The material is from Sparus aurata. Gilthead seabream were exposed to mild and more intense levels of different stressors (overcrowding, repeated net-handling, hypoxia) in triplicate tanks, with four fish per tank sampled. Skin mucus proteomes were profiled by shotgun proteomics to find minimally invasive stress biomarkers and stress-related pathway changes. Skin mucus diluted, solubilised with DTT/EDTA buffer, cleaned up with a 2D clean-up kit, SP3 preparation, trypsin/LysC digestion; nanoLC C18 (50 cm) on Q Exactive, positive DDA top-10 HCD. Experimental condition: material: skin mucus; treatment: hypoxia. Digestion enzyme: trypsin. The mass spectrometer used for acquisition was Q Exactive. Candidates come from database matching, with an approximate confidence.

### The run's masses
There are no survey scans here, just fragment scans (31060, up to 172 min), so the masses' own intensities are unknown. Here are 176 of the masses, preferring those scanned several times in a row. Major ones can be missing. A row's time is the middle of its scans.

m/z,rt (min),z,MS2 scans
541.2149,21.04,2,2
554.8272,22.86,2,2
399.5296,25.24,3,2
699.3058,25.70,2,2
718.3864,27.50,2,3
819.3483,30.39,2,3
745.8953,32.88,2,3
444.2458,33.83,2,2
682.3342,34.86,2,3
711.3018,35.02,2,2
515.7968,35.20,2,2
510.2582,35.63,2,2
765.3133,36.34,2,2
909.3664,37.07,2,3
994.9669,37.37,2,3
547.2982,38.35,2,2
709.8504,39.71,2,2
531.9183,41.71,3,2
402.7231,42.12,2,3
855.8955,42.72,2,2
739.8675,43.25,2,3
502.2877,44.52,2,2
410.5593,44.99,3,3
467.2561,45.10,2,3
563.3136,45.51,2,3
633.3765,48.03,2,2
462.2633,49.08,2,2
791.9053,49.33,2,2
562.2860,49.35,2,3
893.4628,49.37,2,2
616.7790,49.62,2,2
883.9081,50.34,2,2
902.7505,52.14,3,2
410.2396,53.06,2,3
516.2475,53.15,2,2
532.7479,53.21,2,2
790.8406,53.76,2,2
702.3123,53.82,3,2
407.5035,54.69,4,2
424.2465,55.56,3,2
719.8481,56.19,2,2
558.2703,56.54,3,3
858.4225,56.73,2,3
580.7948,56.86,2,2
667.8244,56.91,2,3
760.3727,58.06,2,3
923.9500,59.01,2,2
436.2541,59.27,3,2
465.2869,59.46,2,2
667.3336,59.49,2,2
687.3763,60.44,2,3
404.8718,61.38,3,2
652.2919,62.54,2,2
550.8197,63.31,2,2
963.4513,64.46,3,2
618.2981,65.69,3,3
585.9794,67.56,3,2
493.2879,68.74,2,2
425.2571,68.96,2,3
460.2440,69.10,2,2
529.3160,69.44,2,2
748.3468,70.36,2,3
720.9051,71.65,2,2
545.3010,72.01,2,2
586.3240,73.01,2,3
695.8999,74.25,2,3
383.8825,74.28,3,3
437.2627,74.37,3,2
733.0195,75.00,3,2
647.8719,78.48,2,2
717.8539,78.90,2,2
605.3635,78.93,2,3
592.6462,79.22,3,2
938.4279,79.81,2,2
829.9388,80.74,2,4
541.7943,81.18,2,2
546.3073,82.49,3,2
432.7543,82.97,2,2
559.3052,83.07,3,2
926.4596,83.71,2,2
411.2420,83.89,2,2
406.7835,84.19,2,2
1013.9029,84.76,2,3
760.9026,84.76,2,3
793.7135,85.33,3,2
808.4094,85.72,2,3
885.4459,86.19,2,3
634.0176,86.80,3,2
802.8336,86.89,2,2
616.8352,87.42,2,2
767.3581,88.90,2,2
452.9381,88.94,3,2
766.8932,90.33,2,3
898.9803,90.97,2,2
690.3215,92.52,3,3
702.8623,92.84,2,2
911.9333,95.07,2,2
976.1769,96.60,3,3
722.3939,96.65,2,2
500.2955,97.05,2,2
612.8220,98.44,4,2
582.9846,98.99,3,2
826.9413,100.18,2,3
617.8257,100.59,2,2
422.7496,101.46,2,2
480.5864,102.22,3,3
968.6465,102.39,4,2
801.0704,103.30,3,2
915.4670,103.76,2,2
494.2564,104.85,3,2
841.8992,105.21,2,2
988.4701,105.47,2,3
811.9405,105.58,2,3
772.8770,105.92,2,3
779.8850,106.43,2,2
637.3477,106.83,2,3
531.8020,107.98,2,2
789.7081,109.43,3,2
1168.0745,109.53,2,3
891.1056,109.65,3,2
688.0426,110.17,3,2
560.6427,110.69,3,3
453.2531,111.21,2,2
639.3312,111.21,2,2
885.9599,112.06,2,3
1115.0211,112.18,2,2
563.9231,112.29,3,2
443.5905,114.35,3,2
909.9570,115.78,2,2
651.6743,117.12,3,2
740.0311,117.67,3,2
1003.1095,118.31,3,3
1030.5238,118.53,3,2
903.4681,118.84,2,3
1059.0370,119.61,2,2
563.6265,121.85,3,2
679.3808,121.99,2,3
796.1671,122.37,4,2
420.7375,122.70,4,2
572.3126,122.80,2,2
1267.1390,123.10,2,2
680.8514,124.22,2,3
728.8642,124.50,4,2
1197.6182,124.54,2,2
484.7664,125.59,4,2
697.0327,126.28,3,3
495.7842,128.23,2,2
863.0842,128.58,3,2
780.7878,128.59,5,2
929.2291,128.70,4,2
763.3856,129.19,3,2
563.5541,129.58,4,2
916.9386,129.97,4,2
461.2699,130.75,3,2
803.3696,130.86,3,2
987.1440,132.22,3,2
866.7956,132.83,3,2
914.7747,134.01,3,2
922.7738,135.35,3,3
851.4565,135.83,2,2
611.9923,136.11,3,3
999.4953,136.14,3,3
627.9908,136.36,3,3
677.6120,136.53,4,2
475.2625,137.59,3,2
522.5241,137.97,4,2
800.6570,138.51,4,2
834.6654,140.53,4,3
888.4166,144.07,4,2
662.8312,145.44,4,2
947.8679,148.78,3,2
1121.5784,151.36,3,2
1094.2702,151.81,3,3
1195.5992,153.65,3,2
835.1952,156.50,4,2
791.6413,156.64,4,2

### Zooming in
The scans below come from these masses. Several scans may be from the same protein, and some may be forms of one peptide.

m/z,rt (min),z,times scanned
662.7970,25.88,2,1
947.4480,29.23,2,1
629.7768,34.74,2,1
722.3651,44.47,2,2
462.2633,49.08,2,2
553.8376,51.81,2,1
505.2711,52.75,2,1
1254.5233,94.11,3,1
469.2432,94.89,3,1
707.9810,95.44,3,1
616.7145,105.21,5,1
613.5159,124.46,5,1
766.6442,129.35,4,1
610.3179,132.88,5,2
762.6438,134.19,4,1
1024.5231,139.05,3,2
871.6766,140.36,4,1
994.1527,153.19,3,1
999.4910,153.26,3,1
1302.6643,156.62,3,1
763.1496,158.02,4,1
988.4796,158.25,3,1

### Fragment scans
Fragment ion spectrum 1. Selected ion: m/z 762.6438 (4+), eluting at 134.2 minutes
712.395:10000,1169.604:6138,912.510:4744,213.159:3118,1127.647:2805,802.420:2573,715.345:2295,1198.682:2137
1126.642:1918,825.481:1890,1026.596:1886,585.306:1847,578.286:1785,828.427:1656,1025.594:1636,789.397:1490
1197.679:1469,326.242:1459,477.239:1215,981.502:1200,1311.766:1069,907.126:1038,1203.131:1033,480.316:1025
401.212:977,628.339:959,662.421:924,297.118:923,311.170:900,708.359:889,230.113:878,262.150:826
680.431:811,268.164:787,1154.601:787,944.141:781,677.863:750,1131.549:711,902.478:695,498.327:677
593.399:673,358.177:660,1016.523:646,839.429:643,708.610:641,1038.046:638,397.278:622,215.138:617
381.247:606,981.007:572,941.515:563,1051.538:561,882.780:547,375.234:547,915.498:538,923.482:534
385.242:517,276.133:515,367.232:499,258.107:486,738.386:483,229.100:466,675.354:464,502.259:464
Suggested sequence: VTQGQEPPHLMSLFQGKPMIIHTGGTSR
Conf.: probable
Ions assigned: 1169.604 is y11; 802.420 is y22^3; 715.345 is y7; 585.306 is y11^2; 578.286 is y6; 828.427 is y8; 477.239 is y5; 981.502 is y18^2 M+1; 907.126 is y25^3; 1203.131 is y22^2; 311.170 is b3-H2O; 262.150 is y2; 1154.601 is y21^2; 677.863 is y13^2; 358.177 is y7^2; 1016.523 is prec^3; 981.007 is y18^2; 941.515 is y9

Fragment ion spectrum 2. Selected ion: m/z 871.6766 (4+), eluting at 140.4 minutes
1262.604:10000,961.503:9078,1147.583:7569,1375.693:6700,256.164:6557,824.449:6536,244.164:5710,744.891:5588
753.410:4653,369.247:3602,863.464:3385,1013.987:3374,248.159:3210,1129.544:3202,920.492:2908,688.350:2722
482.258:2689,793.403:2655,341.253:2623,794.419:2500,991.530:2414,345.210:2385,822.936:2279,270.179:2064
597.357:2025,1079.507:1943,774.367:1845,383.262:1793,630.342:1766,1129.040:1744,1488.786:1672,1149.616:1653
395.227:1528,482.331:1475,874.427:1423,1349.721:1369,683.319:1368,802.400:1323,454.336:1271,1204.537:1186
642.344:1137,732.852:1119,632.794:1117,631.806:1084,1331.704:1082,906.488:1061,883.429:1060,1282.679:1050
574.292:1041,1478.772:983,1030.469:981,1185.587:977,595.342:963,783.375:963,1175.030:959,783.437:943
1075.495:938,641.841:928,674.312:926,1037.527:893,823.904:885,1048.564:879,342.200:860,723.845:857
Suggested sequence: SYGPGYGPPPPPPGEYGGHAESPVVMLYGLDPTK
Conf.: possible
Ions assigned: 248.159 is y2; 793.403 is y7; 345.210 is y3; 630.342 is y6; 906.488 is y8; 1037.527 is y9

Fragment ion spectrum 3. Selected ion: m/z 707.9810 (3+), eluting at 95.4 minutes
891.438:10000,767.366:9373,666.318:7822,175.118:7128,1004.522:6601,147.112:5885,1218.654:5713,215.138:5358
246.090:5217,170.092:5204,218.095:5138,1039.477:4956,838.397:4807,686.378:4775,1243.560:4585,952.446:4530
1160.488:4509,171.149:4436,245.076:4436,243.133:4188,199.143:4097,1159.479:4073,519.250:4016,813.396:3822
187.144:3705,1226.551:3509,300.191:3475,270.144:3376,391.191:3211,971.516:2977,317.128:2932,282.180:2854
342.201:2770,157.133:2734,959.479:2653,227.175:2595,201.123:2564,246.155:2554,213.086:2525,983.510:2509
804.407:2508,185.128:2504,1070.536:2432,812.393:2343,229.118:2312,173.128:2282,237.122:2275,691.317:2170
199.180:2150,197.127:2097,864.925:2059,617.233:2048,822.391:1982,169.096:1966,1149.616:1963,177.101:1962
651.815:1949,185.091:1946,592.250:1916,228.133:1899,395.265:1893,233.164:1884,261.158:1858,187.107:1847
Suggested sequence: NMAGNEYVGFSNATFQSER
Conf.: confident
Ions assigned: 767.366 is y6; 666.318 is y5; 175.118 is y1; 246.090 is b2; 218.095 is a2; 1039.477 is y9; 838.397 is y7; 1243.560 is y11; 952.446 is y8; 519.250 is y4; 391.191 is y3; 317.128 is b3; 617.233 is b6

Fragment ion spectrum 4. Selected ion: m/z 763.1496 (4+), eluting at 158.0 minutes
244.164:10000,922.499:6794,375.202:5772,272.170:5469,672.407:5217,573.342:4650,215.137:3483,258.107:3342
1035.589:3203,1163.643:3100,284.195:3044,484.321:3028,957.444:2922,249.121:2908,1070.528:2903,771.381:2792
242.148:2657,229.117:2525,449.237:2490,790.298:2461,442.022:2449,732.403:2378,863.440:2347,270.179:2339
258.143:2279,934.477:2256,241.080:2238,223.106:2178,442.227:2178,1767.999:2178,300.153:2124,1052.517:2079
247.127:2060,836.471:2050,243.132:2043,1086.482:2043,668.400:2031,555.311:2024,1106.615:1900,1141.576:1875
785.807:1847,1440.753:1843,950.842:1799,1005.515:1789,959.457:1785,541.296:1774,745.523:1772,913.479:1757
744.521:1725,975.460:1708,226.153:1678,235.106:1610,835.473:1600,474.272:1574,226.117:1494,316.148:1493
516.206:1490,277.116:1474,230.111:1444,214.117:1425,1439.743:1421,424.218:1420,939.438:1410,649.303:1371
Suggested sequence: GLVDGVTEADLVEALQEFGAISYVVVMPK
Conf.: confident
Ions assigned: 244.164 is y2; 922.499 is y8; 375.202 is y3; 672.407 is y6; 573.342 is y5; 258.107 is internal-QE; 1035.589 is y9; 1163.643 is y11; 957.444 is b10; 249.121 is internal-EF-CO; 1070.528 is b11; 771.381 is b8; 242.148 is internal-LQ; 229.117 is internal-DL; 449.237 is internal-SYVV; 270.179 is b3; 258.143 is internal-GVT; 442.227 is b5; 300.153 is internal-ADL; 1052.517 is b11-H2O; 1106.615 is y10; 1440.753 is y13 M+1; 541.296 is b6; 226.153 is y2-H2O; 835.473 is y7; 474.272 is y4; 277.116 is internal-EF; 230.111 is internal-QE-CO; 1439.743 is y13; 424.218 is b5-H2O; 939.438 is b10-H2O

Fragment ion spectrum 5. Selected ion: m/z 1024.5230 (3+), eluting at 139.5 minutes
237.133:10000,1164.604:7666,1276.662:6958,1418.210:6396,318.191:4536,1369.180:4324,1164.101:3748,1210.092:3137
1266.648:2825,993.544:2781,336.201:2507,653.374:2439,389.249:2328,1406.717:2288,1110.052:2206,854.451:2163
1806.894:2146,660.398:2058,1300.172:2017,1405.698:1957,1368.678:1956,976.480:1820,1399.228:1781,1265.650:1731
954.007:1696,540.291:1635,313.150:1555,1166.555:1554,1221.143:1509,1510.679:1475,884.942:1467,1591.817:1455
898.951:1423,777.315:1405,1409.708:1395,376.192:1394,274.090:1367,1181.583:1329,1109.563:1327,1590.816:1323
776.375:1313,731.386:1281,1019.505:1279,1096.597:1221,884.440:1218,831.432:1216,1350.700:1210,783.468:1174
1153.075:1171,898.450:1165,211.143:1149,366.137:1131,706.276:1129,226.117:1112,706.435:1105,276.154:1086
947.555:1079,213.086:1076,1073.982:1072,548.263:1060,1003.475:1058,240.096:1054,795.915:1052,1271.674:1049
Suggested sequence: HVVGFLGGSPSQVSEGKEPADFWSALGGKK
Conf.: probable
Ions assigned: 237.133 is b2; 1276.662 is y12; 1418.210 is y28^2; 318.191 is b3-H2O; 1369.180 is y27^2 M+1; 1210.092 is y24^2; 1266.648 is y25^2; 993.544 is y9; 336.201 is b3; 653.374 is b6; 389.249 is y4; 854.451 is b9; 1806.894 is y17; 660.398 is y7; 1405.698 is y13; 1368.678 is y27^2; 1265.650 is b13; 540.291 is b5; 313.150 is internal-PSQ; 1591.817 is y15 M+1; 898.951 is b18^2 M+1; 1409.708 is y28-NH3^2; 1181.583 is y23^2; 1109.563 is y21^2; 1590.816 is y15; 1153.075 is y22^2; 898.450 is b18^2; 795.915 is y15^2

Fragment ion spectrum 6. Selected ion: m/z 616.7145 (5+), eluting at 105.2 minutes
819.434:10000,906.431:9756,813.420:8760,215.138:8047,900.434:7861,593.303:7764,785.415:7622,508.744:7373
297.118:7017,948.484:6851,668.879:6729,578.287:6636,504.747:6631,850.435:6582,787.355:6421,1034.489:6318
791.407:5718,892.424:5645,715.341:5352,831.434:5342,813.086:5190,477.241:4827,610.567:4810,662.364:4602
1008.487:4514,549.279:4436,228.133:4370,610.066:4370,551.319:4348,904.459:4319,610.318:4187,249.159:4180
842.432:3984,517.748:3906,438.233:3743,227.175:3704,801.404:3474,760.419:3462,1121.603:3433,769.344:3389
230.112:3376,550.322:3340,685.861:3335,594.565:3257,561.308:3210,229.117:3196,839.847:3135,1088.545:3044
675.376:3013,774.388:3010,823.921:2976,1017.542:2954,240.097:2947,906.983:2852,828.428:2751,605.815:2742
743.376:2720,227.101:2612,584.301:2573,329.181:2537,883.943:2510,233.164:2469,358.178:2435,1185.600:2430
Relative to scan 1, this peptide measures about 31.99 Da heavier. The peaks in common include scan 1's y5, y6, y7, y7^2 and y8. Moved by the same mass, divided by the ion's charge: scan 1's y22^3 to 813.086.
Suggested sequence: VTQGQEPPHLM[Oxidation]SLFQGKPM[Oxidation]IIHTGGTSR
Conf.: probable
Ions assigned: 813.420 is y22^3 M+1; 593.303 is y11^2; 578.287 is y6; 715.341 is y7; 813.086 is y22^3; 477.241 is y5; 549.279 is y15^3; 1121.603 is y11-CH4SO; 685.861 is y13^2; 561.308 is y11-CH4SO^2; 1088.545 is y10; 828.428 is y8; 584.301 is y11-H2O^2; 329.181 is b3; 358.178 is y7^2; 1185.600 is y11

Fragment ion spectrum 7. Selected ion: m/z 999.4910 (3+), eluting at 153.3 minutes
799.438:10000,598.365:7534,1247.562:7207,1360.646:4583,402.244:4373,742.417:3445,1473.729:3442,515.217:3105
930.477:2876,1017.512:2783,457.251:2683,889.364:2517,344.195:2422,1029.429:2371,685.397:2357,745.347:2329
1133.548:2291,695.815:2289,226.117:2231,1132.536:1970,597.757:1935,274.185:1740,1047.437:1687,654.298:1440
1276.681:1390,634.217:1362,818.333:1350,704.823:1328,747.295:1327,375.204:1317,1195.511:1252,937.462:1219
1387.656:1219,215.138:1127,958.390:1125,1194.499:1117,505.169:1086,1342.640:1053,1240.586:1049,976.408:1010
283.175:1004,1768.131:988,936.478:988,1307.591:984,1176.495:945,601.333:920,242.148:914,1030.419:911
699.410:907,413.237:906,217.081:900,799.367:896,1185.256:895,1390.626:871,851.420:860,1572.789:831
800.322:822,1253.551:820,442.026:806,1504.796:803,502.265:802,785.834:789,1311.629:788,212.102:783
Suggested sequence: C[Carbamidomethyl]TQDELAASAFLTVLLDDSM[Oxidation]GGSPVQVR
Conf.: probable
Ions assigned: 799.438 is y8; 598.365 is y5; 402.244 is y3; 742.417 is y7; 889.364 is b8; 1029.429 is b10-H2O; 685.397 is y6; 274.185 is y2; 1047.437 is b10; 634.217 is b5; 818.333 is b7; 747.295 is b6; 1195.511 is b11 M+1; 215.138 is internal-LT; 958.390 is b9-H2O; 1194.499 is b11; 505.169 is b4; 976.408 is b9; 1307.591 is b12; 1176.495 is b11-H2O; 1030.419 is b10-NH3; 1390.626 is b13-H2O; 800.322 is b7-H2O

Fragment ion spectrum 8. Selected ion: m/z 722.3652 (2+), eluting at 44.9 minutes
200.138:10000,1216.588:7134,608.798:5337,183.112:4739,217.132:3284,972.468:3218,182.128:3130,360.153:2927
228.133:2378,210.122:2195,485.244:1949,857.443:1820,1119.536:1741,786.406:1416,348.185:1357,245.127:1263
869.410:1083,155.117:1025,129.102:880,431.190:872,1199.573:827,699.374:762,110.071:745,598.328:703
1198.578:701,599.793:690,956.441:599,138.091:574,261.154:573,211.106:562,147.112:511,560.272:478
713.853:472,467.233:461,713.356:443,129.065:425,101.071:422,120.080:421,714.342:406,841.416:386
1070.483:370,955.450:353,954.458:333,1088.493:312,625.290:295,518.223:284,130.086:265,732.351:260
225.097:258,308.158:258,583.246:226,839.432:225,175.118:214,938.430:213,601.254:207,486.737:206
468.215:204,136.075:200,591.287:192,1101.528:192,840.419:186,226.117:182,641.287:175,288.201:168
Suggested sequence: QVPFDASTLHSNK
Conf.: confident
Ions assigned: 200.138 is a2; 1216.588 is y11; 608.798 is y11^2; 217.132 is internal-PF-CO; 972.468 is y9; 360.153 is internal-PFD; 228.133 is b2; 210.122 is b2-H2O; 485.244 is y4; 857.443 is y8; 1119.536 is y10; 786.406 is y7; 348.185 is y3; 245.127 is internal-PF; 129.102 is y1-H2O; 431.190 is internal-PFDA; 1199.573 is y11-NH3; 699.374 is y6; 110.071 is imm. H; 598.328 is y5; 1198.578 is y11-H2O; 599.793 is y11-H2O^2; 261.154 is y2; 211.106 is b2-NH3; 147.112 is y1; 560.272 is y10^2; 713.853 is prec-NH3^2; 467.233 is y4-H2O; 713.356 is prec-H2O^2; 101.071 is a1; 120.080 is imm. F; 955.450 is y9-NH3; 954.458 is y9-H2O; 518.223 is internal-PFDAS; 130.086 is y1-NH3; 225.097 is internal-HS; 308.158 is b3-NH3; 839.432 is y8-H2O; 486.737 is y9^2; 468.215 is y4-NH3; 1101.528 is y10-H2O; 840.419 is y8-NH3; 641.287 is b6-NH3

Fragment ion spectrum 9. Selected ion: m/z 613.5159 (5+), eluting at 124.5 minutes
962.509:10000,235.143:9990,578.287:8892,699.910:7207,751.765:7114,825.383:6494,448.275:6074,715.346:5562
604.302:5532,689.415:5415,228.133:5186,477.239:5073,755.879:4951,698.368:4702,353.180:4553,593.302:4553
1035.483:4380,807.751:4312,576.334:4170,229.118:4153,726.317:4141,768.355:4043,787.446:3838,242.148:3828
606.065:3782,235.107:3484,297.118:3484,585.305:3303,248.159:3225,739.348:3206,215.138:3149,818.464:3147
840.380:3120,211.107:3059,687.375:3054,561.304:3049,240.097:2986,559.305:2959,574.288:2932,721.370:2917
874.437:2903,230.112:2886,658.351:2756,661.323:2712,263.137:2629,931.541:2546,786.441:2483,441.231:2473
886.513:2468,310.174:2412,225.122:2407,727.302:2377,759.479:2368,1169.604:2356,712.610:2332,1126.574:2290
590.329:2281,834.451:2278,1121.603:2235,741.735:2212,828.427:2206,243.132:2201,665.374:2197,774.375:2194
Against scan 6, the neutral mass is about 15.99 Da lighter. Shared peaks include scan 6's y5, y6, y7 and y8. Shifted by that mass, divided by the ion's charge: that scan's y11 to 1169.604, y11^2 to 585.305, y22^3 to 807.751.
Suggested sequence: VTQGQEPPHLM[Oxidation]SLFQGKPMIIHTGGTSR
Conf.: likely
Next best: VTQGQEPPHLMSLFQGKPM[Oxidation]IIHTGGTSR - unlikely
Ions assigned, assuming the first: 578.287 is y6; 715.346 is y7; 477.239 is y5; 807.751 is y22^3; 585.305 is y11^2; 1169.604 is y11; 828.427 is y8
Further peaks fit a co-eluting peptide: VYGALMWSLGK, charge 2, m/z 612.83; its peaks: 263.137 is b2; 590.329 is y5; 721.370 is y6; 834.451 is y7; 962.509 is y9

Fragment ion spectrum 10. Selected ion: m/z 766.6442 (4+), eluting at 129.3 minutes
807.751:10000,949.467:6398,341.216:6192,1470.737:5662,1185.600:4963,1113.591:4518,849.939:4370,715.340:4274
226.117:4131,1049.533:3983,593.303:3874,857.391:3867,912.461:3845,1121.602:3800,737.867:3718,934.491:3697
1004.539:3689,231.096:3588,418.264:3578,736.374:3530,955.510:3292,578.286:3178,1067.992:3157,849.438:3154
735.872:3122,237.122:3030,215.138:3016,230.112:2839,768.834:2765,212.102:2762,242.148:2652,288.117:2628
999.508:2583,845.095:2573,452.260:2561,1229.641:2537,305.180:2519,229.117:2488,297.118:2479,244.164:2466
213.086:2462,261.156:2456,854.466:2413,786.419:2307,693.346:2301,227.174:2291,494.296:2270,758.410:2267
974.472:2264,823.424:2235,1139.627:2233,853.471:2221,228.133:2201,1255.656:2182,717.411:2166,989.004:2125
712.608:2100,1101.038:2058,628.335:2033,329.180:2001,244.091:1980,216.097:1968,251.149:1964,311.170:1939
Relative to scan 6, the neutral mass is about 15.99 Da lighter. Shared peaks include scan 6's b3, y6, y7, y11 and y11^2. Shifted by that mass, divided by the ion's charge: scan 6's y22^3 to 807.751.
Suggested sequence: VTQGQEPPHLMSLFQGKPM[Oxidation]IIHTGGTSR
Conf.: probable
Ions assigned: 807.751 is y22^3; 1185.600 is y11; 715.340 is y7; 593.303 is y11^2; 912.461 is y25^3; 1121.602 is y11-CH4SO; 578.286 is y6; 974.472 is b9; 823.424 is y15^2; 989.004 is y18^2; 329.180 is b3; 216.097 is internal-TGG; 311.170 is b3-H2O
Further peaks fit a co-eluting peptide: AQTEGINISEDALTHLADIGTK, charge 3, m/z 766.39; its peaks: 305.180 is y3; 418.264 is y4; 717.411 is y7; 854.466 is y8; 955.510 is y9; 1470.737 is y14

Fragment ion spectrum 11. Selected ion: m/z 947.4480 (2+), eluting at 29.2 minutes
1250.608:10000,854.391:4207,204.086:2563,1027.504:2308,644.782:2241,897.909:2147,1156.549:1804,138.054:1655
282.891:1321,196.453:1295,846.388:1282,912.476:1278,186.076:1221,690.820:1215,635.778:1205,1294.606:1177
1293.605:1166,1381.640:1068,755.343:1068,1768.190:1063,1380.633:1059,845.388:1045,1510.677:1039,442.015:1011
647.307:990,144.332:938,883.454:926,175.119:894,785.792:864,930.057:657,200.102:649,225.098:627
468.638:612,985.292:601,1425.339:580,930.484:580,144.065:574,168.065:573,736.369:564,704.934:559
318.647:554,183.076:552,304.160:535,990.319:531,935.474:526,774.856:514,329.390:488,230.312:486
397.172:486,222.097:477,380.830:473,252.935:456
Suggested sequence: VSPTESHEDSSTTVVYR
Conf.: confident
Ions assigned: 854.391 is y15^2; 1027.504 is y9; 897.909 is y16^2; 1156.549 is y10; 912.476 is y8; 690.820 is y12^2; 1294.606 is y11 M+1; 1293.605 is y11; 1381.640 is y12 M+1; 755.343 is y13^2; 1380.633 is y12; 845.388 is y15-H2O^2; 647.307 is y11^2; 175.119 is y1

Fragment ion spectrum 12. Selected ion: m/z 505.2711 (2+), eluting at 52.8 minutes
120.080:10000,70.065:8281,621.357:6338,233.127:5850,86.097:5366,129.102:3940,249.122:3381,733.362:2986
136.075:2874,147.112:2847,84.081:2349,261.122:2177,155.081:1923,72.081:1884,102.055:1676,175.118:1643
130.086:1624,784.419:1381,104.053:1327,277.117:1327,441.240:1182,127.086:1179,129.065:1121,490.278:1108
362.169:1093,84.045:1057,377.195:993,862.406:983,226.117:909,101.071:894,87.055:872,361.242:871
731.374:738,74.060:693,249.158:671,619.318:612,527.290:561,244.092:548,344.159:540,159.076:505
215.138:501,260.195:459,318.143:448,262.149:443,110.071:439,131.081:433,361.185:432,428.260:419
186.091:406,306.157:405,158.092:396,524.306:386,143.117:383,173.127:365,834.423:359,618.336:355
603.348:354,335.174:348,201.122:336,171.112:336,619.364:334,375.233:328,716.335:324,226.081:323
Suggested sequence: AGPYPYTLK
Conf.: confident
Ions assigned: 70.065 is imm. P; 621.357 is y5; 86.097 is imm. L/I; 129.102 is y1-H2O; 136.075 is imm. Y; 147.112 is y1; 84.081 is imm. K-NH3; 130.086 is y1-NH3; 784.419 is y6; 441.240 is y7^2; 129.065 is b2; 362.169 is internal-PYT; 226.117 is b3; 101.071 is a2; 361.242 is y3; 74.060 is imm. T; 344.159 is internal-PYT-H2O; 260.195 is y2; 318.143 is internal-GPY; 524.306 is y4; 603.348 is y5-H2O
Further peaks fit a co-eluting peptide: FENELAMR, charge 2, m/z 505.24; its peaks: 175.118 is y1; 277.117 is b2; 306.157 is y2; 377.195 is y3; 490.278 is y4; 619.318 is y5; 733.362 is y6; 862.406 is y7

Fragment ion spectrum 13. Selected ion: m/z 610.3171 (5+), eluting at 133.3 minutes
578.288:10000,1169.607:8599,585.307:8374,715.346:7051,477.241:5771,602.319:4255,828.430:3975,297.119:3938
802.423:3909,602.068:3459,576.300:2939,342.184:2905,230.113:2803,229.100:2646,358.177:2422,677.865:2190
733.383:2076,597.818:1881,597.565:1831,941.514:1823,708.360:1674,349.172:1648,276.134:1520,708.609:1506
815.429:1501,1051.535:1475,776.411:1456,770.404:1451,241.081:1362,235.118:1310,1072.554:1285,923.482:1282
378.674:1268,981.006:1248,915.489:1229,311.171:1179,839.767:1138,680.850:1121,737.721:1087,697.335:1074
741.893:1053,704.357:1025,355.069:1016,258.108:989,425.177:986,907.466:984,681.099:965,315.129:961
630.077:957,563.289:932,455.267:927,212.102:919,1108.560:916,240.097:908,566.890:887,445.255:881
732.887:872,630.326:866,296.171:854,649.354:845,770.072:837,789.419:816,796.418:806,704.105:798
Same neutral mass as scan 1, in a different charge state. Shared peaks include that scan's y7^2, y8, y9, y11, y11^2, y13^2, y18^2 and y22^3.
Suggested sequence: VTQGQEPPHLMSLFQGKPMIIHTGGTSR
Conf.: confident
Ions assigned: 578.288 is y6; 1169.607 is y11; 585.307 is y11^2; 715.346 is y7; 477.241 is y5; 828.430 is y8; 297.119 is internal-GQE-H2O; 802.423 is y22^3; 576.300 is y11-H2O^2; 342.184 is internal-PMI; 230.113 is internal-TQ; 229.100 is internal-PM; 358.177 is y7^2; 677.865 is y13^2; 733.383 is y14-NH3^2; 941.514 is y9; 349.172 is y7-H2O^2; 276.134 is internal-FQ; 815.429 is y15^2; 770.404 is y21^3 M+1; 235.118 is internal-PH; 1072.554 is y10; 981.006 is y18^2; 915.489 is y17^2; 311.171 is b3-H2O; 737.721 is y20^3; 697.335 is y7-H2O; 741.893 is y14^2; 258.108 is internal-QE; 315.129 is internal-GQE; 455.267 is internal-PMII; 212.102 is internal-TQ-H2O; 240.097 is internal-QE-H2O; 445.255 is internal-PPHL; 732.887 is y14-H2O^2; 649.354 is y12^2; 770.072 is y21^3

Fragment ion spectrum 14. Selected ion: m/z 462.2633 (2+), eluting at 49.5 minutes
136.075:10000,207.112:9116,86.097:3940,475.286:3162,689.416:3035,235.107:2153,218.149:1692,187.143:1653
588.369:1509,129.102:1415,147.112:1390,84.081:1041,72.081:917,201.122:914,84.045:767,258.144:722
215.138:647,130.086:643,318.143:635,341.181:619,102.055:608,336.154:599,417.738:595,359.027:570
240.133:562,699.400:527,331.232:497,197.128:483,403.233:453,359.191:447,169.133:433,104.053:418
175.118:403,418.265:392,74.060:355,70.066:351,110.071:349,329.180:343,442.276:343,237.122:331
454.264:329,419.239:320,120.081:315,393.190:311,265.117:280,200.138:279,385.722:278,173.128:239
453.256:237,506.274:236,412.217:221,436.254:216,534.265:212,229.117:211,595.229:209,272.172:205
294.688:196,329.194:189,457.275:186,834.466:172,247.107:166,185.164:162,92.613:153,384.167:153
Suggested sequence: AYTIGSIAK
Conf.: confident
Ions assigned: 136.075 is imm. Y; 207.112 is a2; 86.097 is imm. L/I; 475.286 is y5; 689.416 is y7; 235.107 is b2; 218.149 is y2; 187.143 is internal-TI-CO; 588.369 is y6; 129.102 is y1-H2O; 147.112 is y1; 84.081 is imm. K-NH3; 201.122 is y2-NH3; 258.144 is internal-IGS; 215.138 is internal-TI; 130.086 is y1-NH3; 318.143 is b3-H2O; 336.154 is b3; 417.738 is y8-H2O^2; 240.133 is internal-IGS-H2O; 331.232 is y3; 197.128 is internal-TI-H2O; 359.191 is internal-TIGS; 418.265 is y4; 74.060 is imm. T; 329.180 is internal-GSIA; 237.122 is internal-YT-CO; 265.117 is internal-YT; 200.138 is y2-H2O; 453.256 is prec-H2O^2; 294.688 is y6^2; 457.275 is y5-H2O; 834.466 is y8-H2O; 247.107 is internal-YT-H2O

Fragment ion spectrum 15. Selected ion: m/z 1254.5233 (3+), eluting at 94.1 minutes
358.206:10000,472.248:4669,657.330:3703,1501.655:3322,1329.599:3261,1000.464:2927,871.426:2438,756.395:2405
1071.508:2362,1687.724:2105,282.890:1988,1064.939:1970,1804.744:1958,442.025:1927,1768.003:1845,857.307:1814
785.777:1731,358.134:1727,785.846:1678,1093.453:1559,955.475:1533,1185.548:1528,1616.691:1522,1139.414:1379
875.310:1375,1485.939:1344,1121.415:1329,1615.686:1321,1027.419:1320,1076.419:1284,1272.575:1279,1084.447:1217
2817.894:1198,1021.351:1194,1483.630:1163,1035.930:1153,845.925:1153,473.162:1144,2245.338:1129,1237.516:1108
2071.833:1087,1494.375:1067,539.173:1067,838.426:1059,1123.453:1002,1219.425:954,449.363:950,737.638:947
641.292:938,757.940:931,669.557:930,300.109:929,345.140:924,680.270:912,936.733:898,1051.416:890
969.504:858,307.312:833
Suggested sequence: NDQDTWDYTNPNLGGPDGDADGNGSNAEDVNANPNK
Conf.: probable
Ions assigned: 358.206 is y3; 472.248 is y4; 657.330 is y6; 1329.599 is y13; 1000.464 is y9; 871.426 is y8; 756.395 is y7; 1071.508 is y10; 857.307 is b7-H2O; 358.134 is b3; 1185.548 is y11; 1616.691 is y16 M+1; 1139.414 is b9; 875.310 is b7; 1121.415 is b9-H2O; 1615.686 is y16; 1027.419 is y21-NH3^2; 1272.575 is y12; 1084.447 is y23-NH3^2; 1021.351 is b8-NH3; 1483.630 is y15-NH3; 1035.930 is y21^2; 473.162 is b4; 345.140 is internal-QDT

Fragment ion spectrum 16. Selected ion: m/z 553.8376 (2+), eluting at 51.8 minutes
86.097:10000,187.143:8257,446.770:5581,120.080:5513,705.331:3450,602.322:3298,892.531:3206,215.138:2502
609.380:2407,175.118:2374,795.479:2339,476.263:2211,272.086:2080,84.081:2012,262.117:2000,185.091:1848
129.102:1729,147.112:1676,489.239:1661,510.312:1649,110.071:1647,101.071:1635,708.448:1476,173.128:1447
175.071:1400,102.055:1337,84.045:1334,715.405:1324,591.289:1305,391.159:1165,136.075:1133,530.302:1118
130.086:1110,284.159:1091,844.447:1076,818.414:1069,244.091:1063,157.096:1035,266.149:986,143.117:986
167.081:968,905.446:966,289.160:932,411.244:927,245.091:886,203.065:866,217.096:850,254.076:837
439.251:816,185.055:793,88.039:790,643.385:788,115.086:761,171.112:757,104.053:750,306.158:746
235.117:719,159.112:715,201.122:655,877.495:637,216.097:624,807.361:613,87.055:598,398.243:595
Suggested sequence: TLPSVVVHVR
Conf.: confident
Ions assigned: 86.097 is imm. L/I; 187.143 is a2; 446.770 is y8^2; 892.531 is y8; 215.138 is b2; 609.380 is y5; 175.118 is y1; 795.479 is y7; 510.312 is y4; 110.071 is imm. H; 708.448 is y6; 284.159 is internal-PSV; 266.149 is internal-PSV-H2O; 411.244 is y3; 398.243 is y7^2

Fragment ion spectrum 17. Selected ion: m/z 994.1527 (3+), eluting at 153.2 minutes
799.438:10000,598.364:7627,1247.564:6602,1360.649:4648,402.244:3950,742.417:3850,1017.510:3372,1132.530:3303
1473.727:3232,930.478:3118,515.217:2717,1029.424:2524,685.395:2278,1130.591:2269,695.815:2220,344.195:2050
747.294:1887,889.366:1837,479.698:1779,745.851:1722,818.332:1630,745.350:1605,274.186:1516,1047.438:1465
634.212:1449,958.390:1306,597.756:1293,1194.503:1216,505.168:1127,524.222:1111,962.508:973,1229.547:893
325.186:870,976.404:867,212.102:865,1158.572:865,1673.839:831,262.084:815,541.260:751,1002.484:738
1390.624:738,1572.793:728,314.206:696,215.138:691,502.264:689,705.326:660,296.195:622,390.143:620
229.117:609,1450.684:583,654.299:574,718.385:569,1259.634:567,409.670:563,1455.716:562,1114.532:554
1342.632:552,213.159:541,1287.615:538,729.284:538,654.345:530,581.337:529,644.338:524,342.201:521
Against scan 7, this peptide measures about 16.01 Da lighter. Shared peaks include scan 7's b10, b11, y2, y3, y5, y6, y7 and y8.
Suggested sequence: C[Carbamidomethyl]TQDELAASAFLTVLLDDSMGGSPVQVR
Conf.: confident
Ions assigned: 799.438 is y8; 598.364 is y5; 1247.564 is y12; 1360.649 is y13; 402.244 is y3; 742.417 is y7; 1017.510 is y10; 1132.530 is y11; 1473.727 is y14; 930.478 is y9; 1029.424 is b10-H2O; 685.395 is y6; 747.294 is b6; 889.366 is b8; 818.332 is b7; 274.186 is y2; 1047.438 is b10; 634.212 is b5; 958.390 is b9-H2O; 1194.503 is b11; 505.168 is b4; 1229.547 is y12-H2O; 325.186 is internal-PVQ; 976.404 is b9; 1673.839 is y16; 262.084 is b2; 1390.624 is b13-H2O; 1572.793 is y15; 314.206 is internal-LTV; 215.138 is internal-LT; 296.195 is internal-LTV-H2O; 390.143 is b3; 229.117 is internal-LD; 1455.716 is y14-H2O; 1114.532 is y11-H2O; 1342.632 is y13-H2O; 213.159 is internal-VL; 729.284 is b6-H2O; 581.337 is y5-NH3; 342.201 is internal-LLD

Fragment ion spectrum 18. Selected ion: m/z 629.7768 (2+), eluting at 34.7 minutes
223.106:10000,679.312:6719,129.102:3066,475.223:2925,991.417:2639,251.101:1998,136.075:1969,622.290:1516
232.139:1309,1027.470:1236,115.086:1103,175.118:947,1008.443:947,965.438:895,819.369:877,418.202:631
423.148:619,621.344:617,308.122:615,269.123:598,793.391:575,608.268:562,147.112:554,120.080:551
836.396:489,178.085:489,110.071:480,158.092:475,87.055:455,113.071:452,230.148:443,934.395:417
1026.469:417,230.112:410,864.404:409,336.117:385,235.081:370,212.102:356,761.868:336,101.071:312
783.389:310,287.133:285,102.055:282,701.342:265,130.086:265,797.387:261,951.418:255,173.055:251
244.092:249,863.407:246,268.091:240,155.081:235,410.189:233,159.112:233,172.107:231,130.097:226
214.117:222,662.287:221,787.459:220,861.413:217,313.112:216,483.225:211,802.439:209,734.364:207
Suggested sequence: none found

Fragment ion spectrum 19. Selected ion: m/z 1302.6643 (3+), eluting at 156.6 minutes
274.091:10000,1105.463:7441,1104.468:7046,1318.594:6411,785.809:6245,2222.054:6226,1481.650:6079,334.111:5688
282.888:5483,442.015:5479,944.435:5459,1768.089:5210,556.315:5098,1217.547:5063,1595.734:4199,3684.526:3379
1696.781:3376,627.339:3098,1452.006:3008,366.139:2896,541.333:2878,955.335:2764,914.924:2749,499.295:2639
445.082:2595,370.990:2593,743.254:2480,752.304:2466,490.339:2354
Suggested sequence: SVNNVLLLTIMNPIYPITTDVLYTIC[Carbamidomethyl]NNC[Carbamidomethyl]GPVQR
Conf.: possible
Ions assigned: 1105.463 is y9 M+1; 1104.468 is y9; 1318.594 is y11; 1481.650 is y12; 944.435 is y8; 556.315 is y5; 1217.547 is y10; 627.339 is b6; 499.295 is y4

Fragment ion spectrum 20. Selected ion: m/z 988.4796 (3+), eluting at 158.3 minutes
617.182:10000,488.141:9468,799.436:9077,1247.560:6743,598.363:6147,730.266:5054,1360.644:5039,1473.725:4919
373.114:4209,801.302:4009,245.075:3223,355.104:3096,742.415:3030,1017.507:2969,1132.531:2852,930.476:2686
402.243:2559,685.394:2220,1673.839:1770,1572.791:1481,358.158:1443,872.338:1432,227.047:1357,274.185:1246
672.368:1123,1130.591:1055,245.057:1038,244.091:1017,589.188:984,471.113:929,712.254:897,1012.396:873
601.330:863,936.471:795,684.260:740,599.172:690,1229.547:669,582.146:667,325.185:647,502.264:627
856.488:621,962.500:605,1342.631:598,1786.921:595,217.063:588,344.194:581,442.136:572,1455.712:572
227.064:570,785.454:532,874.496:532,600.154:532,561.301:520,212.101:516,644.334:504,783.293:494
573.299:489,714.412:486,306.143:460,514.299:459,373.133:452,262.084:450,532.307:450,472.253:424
Compared with scan 17, this peptide measures about 17.02 Da lighter. Shared peaks include scan 17's y9, y10, y11, y12, y13, y14, y15 and y16. Shifted by that mass: scan 17's b3 to 373.114, b4 to 488.141, b5 to 617.182, b6 to 730.266, b7 to 801.302.
Suggested sequence: C[Pyro-carbamidomethyl]TQDELAASAFLTVLLDDSMGGSPVQVR
Conf.: likely
Ions assigned: 617.182 is b5; 488.141 is b4; 799.436 is y8; 1247.560 is y12; 598.363 is y5; 730.266 is b6; 1360.644 is y13; 1473.725 is y14; 373.114 is b3; 801.302 is b7; 245.075 is internal-DE; 355.104 is b3-H2O; 742.415 is y7; 1017.507 is y10; 1132.531 is y11; 930.476 is y9; 402.243 is y3; 685.394 is y6; 1673.839 is y16; 1572.791 is y15; 358.158 is internal-DEL; 872.338 is b8; 227.047 is b2-H2O; 274.185 is y2; 245.057 is b2; 244.091 is internal-QD; 589.188 is a5; 471.113 is b4-NH3; 712.254 is b6-H2O; 1012.396 is b10-H2O; 599.172 is b5-H2O; 1229.547 is y12-H2O; 325.185 is internal-PVQ; 1342.631 is y13-H2O; 1786.921 is y17; 217.063 is a2; 1455.712 is y14-H2O; 227.064 is internal-DE-H2O; 600.154 is b5-NH3; 783.293 is b7-H2O; 306.143 is internal-SAF; 373.133 is internal-QDE

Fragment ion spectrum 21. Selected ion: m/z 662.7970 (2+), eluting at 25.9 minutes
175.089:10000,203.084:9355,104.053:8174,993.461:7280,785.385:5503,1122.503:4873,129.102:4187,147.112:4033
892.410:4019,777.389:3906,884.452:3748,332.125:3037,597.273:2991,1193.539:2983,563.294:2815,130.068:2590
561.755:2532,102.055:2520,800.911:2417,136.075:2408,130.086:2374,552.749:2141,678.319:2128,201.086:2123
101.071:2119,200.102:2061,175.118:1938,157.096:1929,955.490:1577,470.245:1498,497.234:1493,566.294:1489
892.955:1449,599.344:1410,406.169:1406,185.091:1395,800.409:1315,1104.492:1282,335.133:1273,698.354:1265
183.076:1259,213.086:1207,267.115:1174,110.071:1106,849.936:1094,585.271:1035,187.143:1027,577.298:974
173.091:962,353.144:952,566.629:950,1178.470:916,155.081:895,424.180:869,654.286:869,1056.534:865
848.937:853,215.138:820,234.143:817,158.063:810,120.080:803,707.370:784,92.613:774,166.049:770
Suggested sequence: MAETDVDRMEK
Conf.: confident
Ions assigned: 175.089 is a2; 203.084 is b2; 104.053 is imm. M; 993.461 is y8; 1122.503 is y9; 129.102 is y1-H2O; 147.112 is y1; 892.410 is y7; 777.389 is y6; 332.125 is b3; 597.273 is y10^2; 1193.539 is y10; 563.294 is y4; 561.755 is y9^2; 102.055 is imm. E; 130.086 is y1-NH3; 552.749 is y9-H2O^2; 678.319 is y5; 201.086 is internal-AE; 497.234 is y8^2; 1104.492 is y9-H2O; 183.076 is internal-AE-H2O; 173.091 is internal-AE-CO; 1178.470 is b10; 654.286 is prec-NH3^2

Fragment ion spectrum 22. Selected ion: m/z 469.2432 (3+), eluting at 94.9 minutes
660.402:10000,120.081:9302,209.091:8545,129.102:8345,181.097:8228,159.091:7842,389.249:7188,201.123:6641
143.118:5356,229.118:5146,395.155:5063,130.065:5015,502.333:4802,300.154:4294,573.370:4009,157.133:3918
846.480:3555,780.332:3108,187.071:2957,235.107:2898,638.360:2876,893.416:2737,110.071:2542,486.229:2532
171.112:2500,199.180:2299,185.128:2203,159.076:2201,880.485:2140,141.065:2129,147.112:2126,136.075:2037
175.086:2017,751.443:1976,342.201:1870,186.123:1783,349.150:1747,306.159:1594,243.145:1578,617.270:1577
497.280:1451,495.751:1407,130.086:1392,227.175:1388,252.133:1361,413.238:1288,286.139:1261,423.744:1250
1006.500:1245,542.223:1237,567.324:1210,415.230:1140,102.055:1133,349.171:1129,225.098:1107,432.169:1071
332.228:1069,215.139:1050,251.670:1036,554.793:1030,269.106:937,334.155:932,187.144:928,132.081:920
Suggested sequence: EPADFWSALGGKK
Conf.: confident
Ions assigned: 660.402 is y7; 120.081 is imm. F; 209.091 is b2-H2O; 129.102 is y1-H2O; 159.091 is imm. W; 389.249 is y4; 395.155 is b4-H2O; 502.333 is y5; 573.370 is y6; 846.480 is y8; 147.112 is y1; 243.145 is internal-GGK; 617.270 is internal-PADFW; 497.280 is y9^2; 130.086 is y1-NH3; 423.744 is y8^2; 542.223 is b5-H2O; 415.230 is y8-NH3^2; 102.055 is a1; 332.228 is y3; 251.670 is y5^2; 554.793 is y10^2

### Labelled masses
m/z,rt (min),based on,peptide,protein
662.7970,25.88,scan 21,MAETDVDRMEK,Lysozyme g (A0A671VMJ2)
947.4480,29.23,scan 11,VSPTESHEDSSTTVVYR,glsb
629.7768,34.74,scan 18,unknown,-
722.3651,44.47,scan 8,QVPFDASTLHSNK,scinlb
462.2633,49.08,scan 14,AYTIGSIAK,scinlb
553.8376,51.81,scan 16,TLPSVVVHVR,HNRNPL
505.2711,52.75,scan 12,AGPYPYTLK,HNRNPL
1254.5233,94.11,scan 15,NDQDTWDYTNPNLGGPDGDADGNGSNAEDVNANPNK,HNRNPL
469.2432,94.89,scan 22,EPADFWSALGGKK,scinlb
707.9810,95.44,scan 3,NMAGNEYVGFSNATFQSER,glsb
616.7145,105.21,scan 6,VTQGQEPPHLM[Oxidation]SLFQGKPM[Oxidation]IIHTGGTSR,scinlb
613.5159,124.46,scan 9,VTQGQEPPHLM[Oxidation]SLFQGKPMIIHTGGTSR (site uncertain),scinlb
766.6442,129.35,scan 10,VTQGQEPPHLMSLFQGKPM[Oxidation]IIHTGGTSR,scinlb
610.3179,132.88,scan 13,VTQGQEPPHLMSLFQGKPMIIHTGGTSR,scinlb
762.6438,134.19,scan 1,VTQGQEPPHLMSLFQGKPMIIHTGGTSR,scinlb
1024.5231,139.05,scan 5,HVVGFLGGSPSQVSEGKEPADFWSALGGKK,scinlb
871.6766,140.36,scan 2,SYGPGYGPPPPPPGEYGGHAESPVVMLYGLDPTK (uncertain),"HNRNPL, if the peptide is right"
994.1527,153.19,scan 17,C[Carbamidomethyl]TQDELAASAFLTVLLDDSMGGSPVQVR,scinlb
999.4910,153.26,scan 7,C[Carbamidomethyl]TQDELAASAFLTVLLDDSM[Oxidation]GGSPVQVR,scinlb
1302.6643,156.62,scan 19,SVNNVLLLTIMNPIYPITTDVLYTIC[Carbamidomethyl]NNC[Carbamidomethyl]GPVQR (uncertain),"HNRNPL, if the peptide is right"
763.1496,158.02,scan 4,GLVDGVTEADLVEALQEFGAISYVVVMPK,HNRNPL
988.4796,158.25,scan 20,C[Pyro-carbamidomethyl]TQDELAASAFLTVLLDDSMGGSPVQVR (uncertain),"scinlb, if the peptide is right"

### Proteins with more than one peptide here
- Scans 1, 5, 6, 7, 8, 9, 10, 13, 14, 17 and 22: 6 peptides of Scinderin like b (scinlb, A0A671XSP4). These scans cover residues 363-371, 374-386, 453-508 and 575-604 of its 731 residues. Scan 20 may belong here too.
- Scans 3 and 11: 2 peptides of glutaminase (glsb, A0A671V2R4). These scans cover residues 336-354 and 548-564 of its 570 residues.
- Scans 4, 12, 15 and 16: 4 peptides of Heterogeneous nuclear ribonucleoprotein L (HNRNPL, A0A671URG9). These scans cover residues 34-72, 214-249 and 534-542 of its 552 residues. Scans 2 and 19 may belong here too.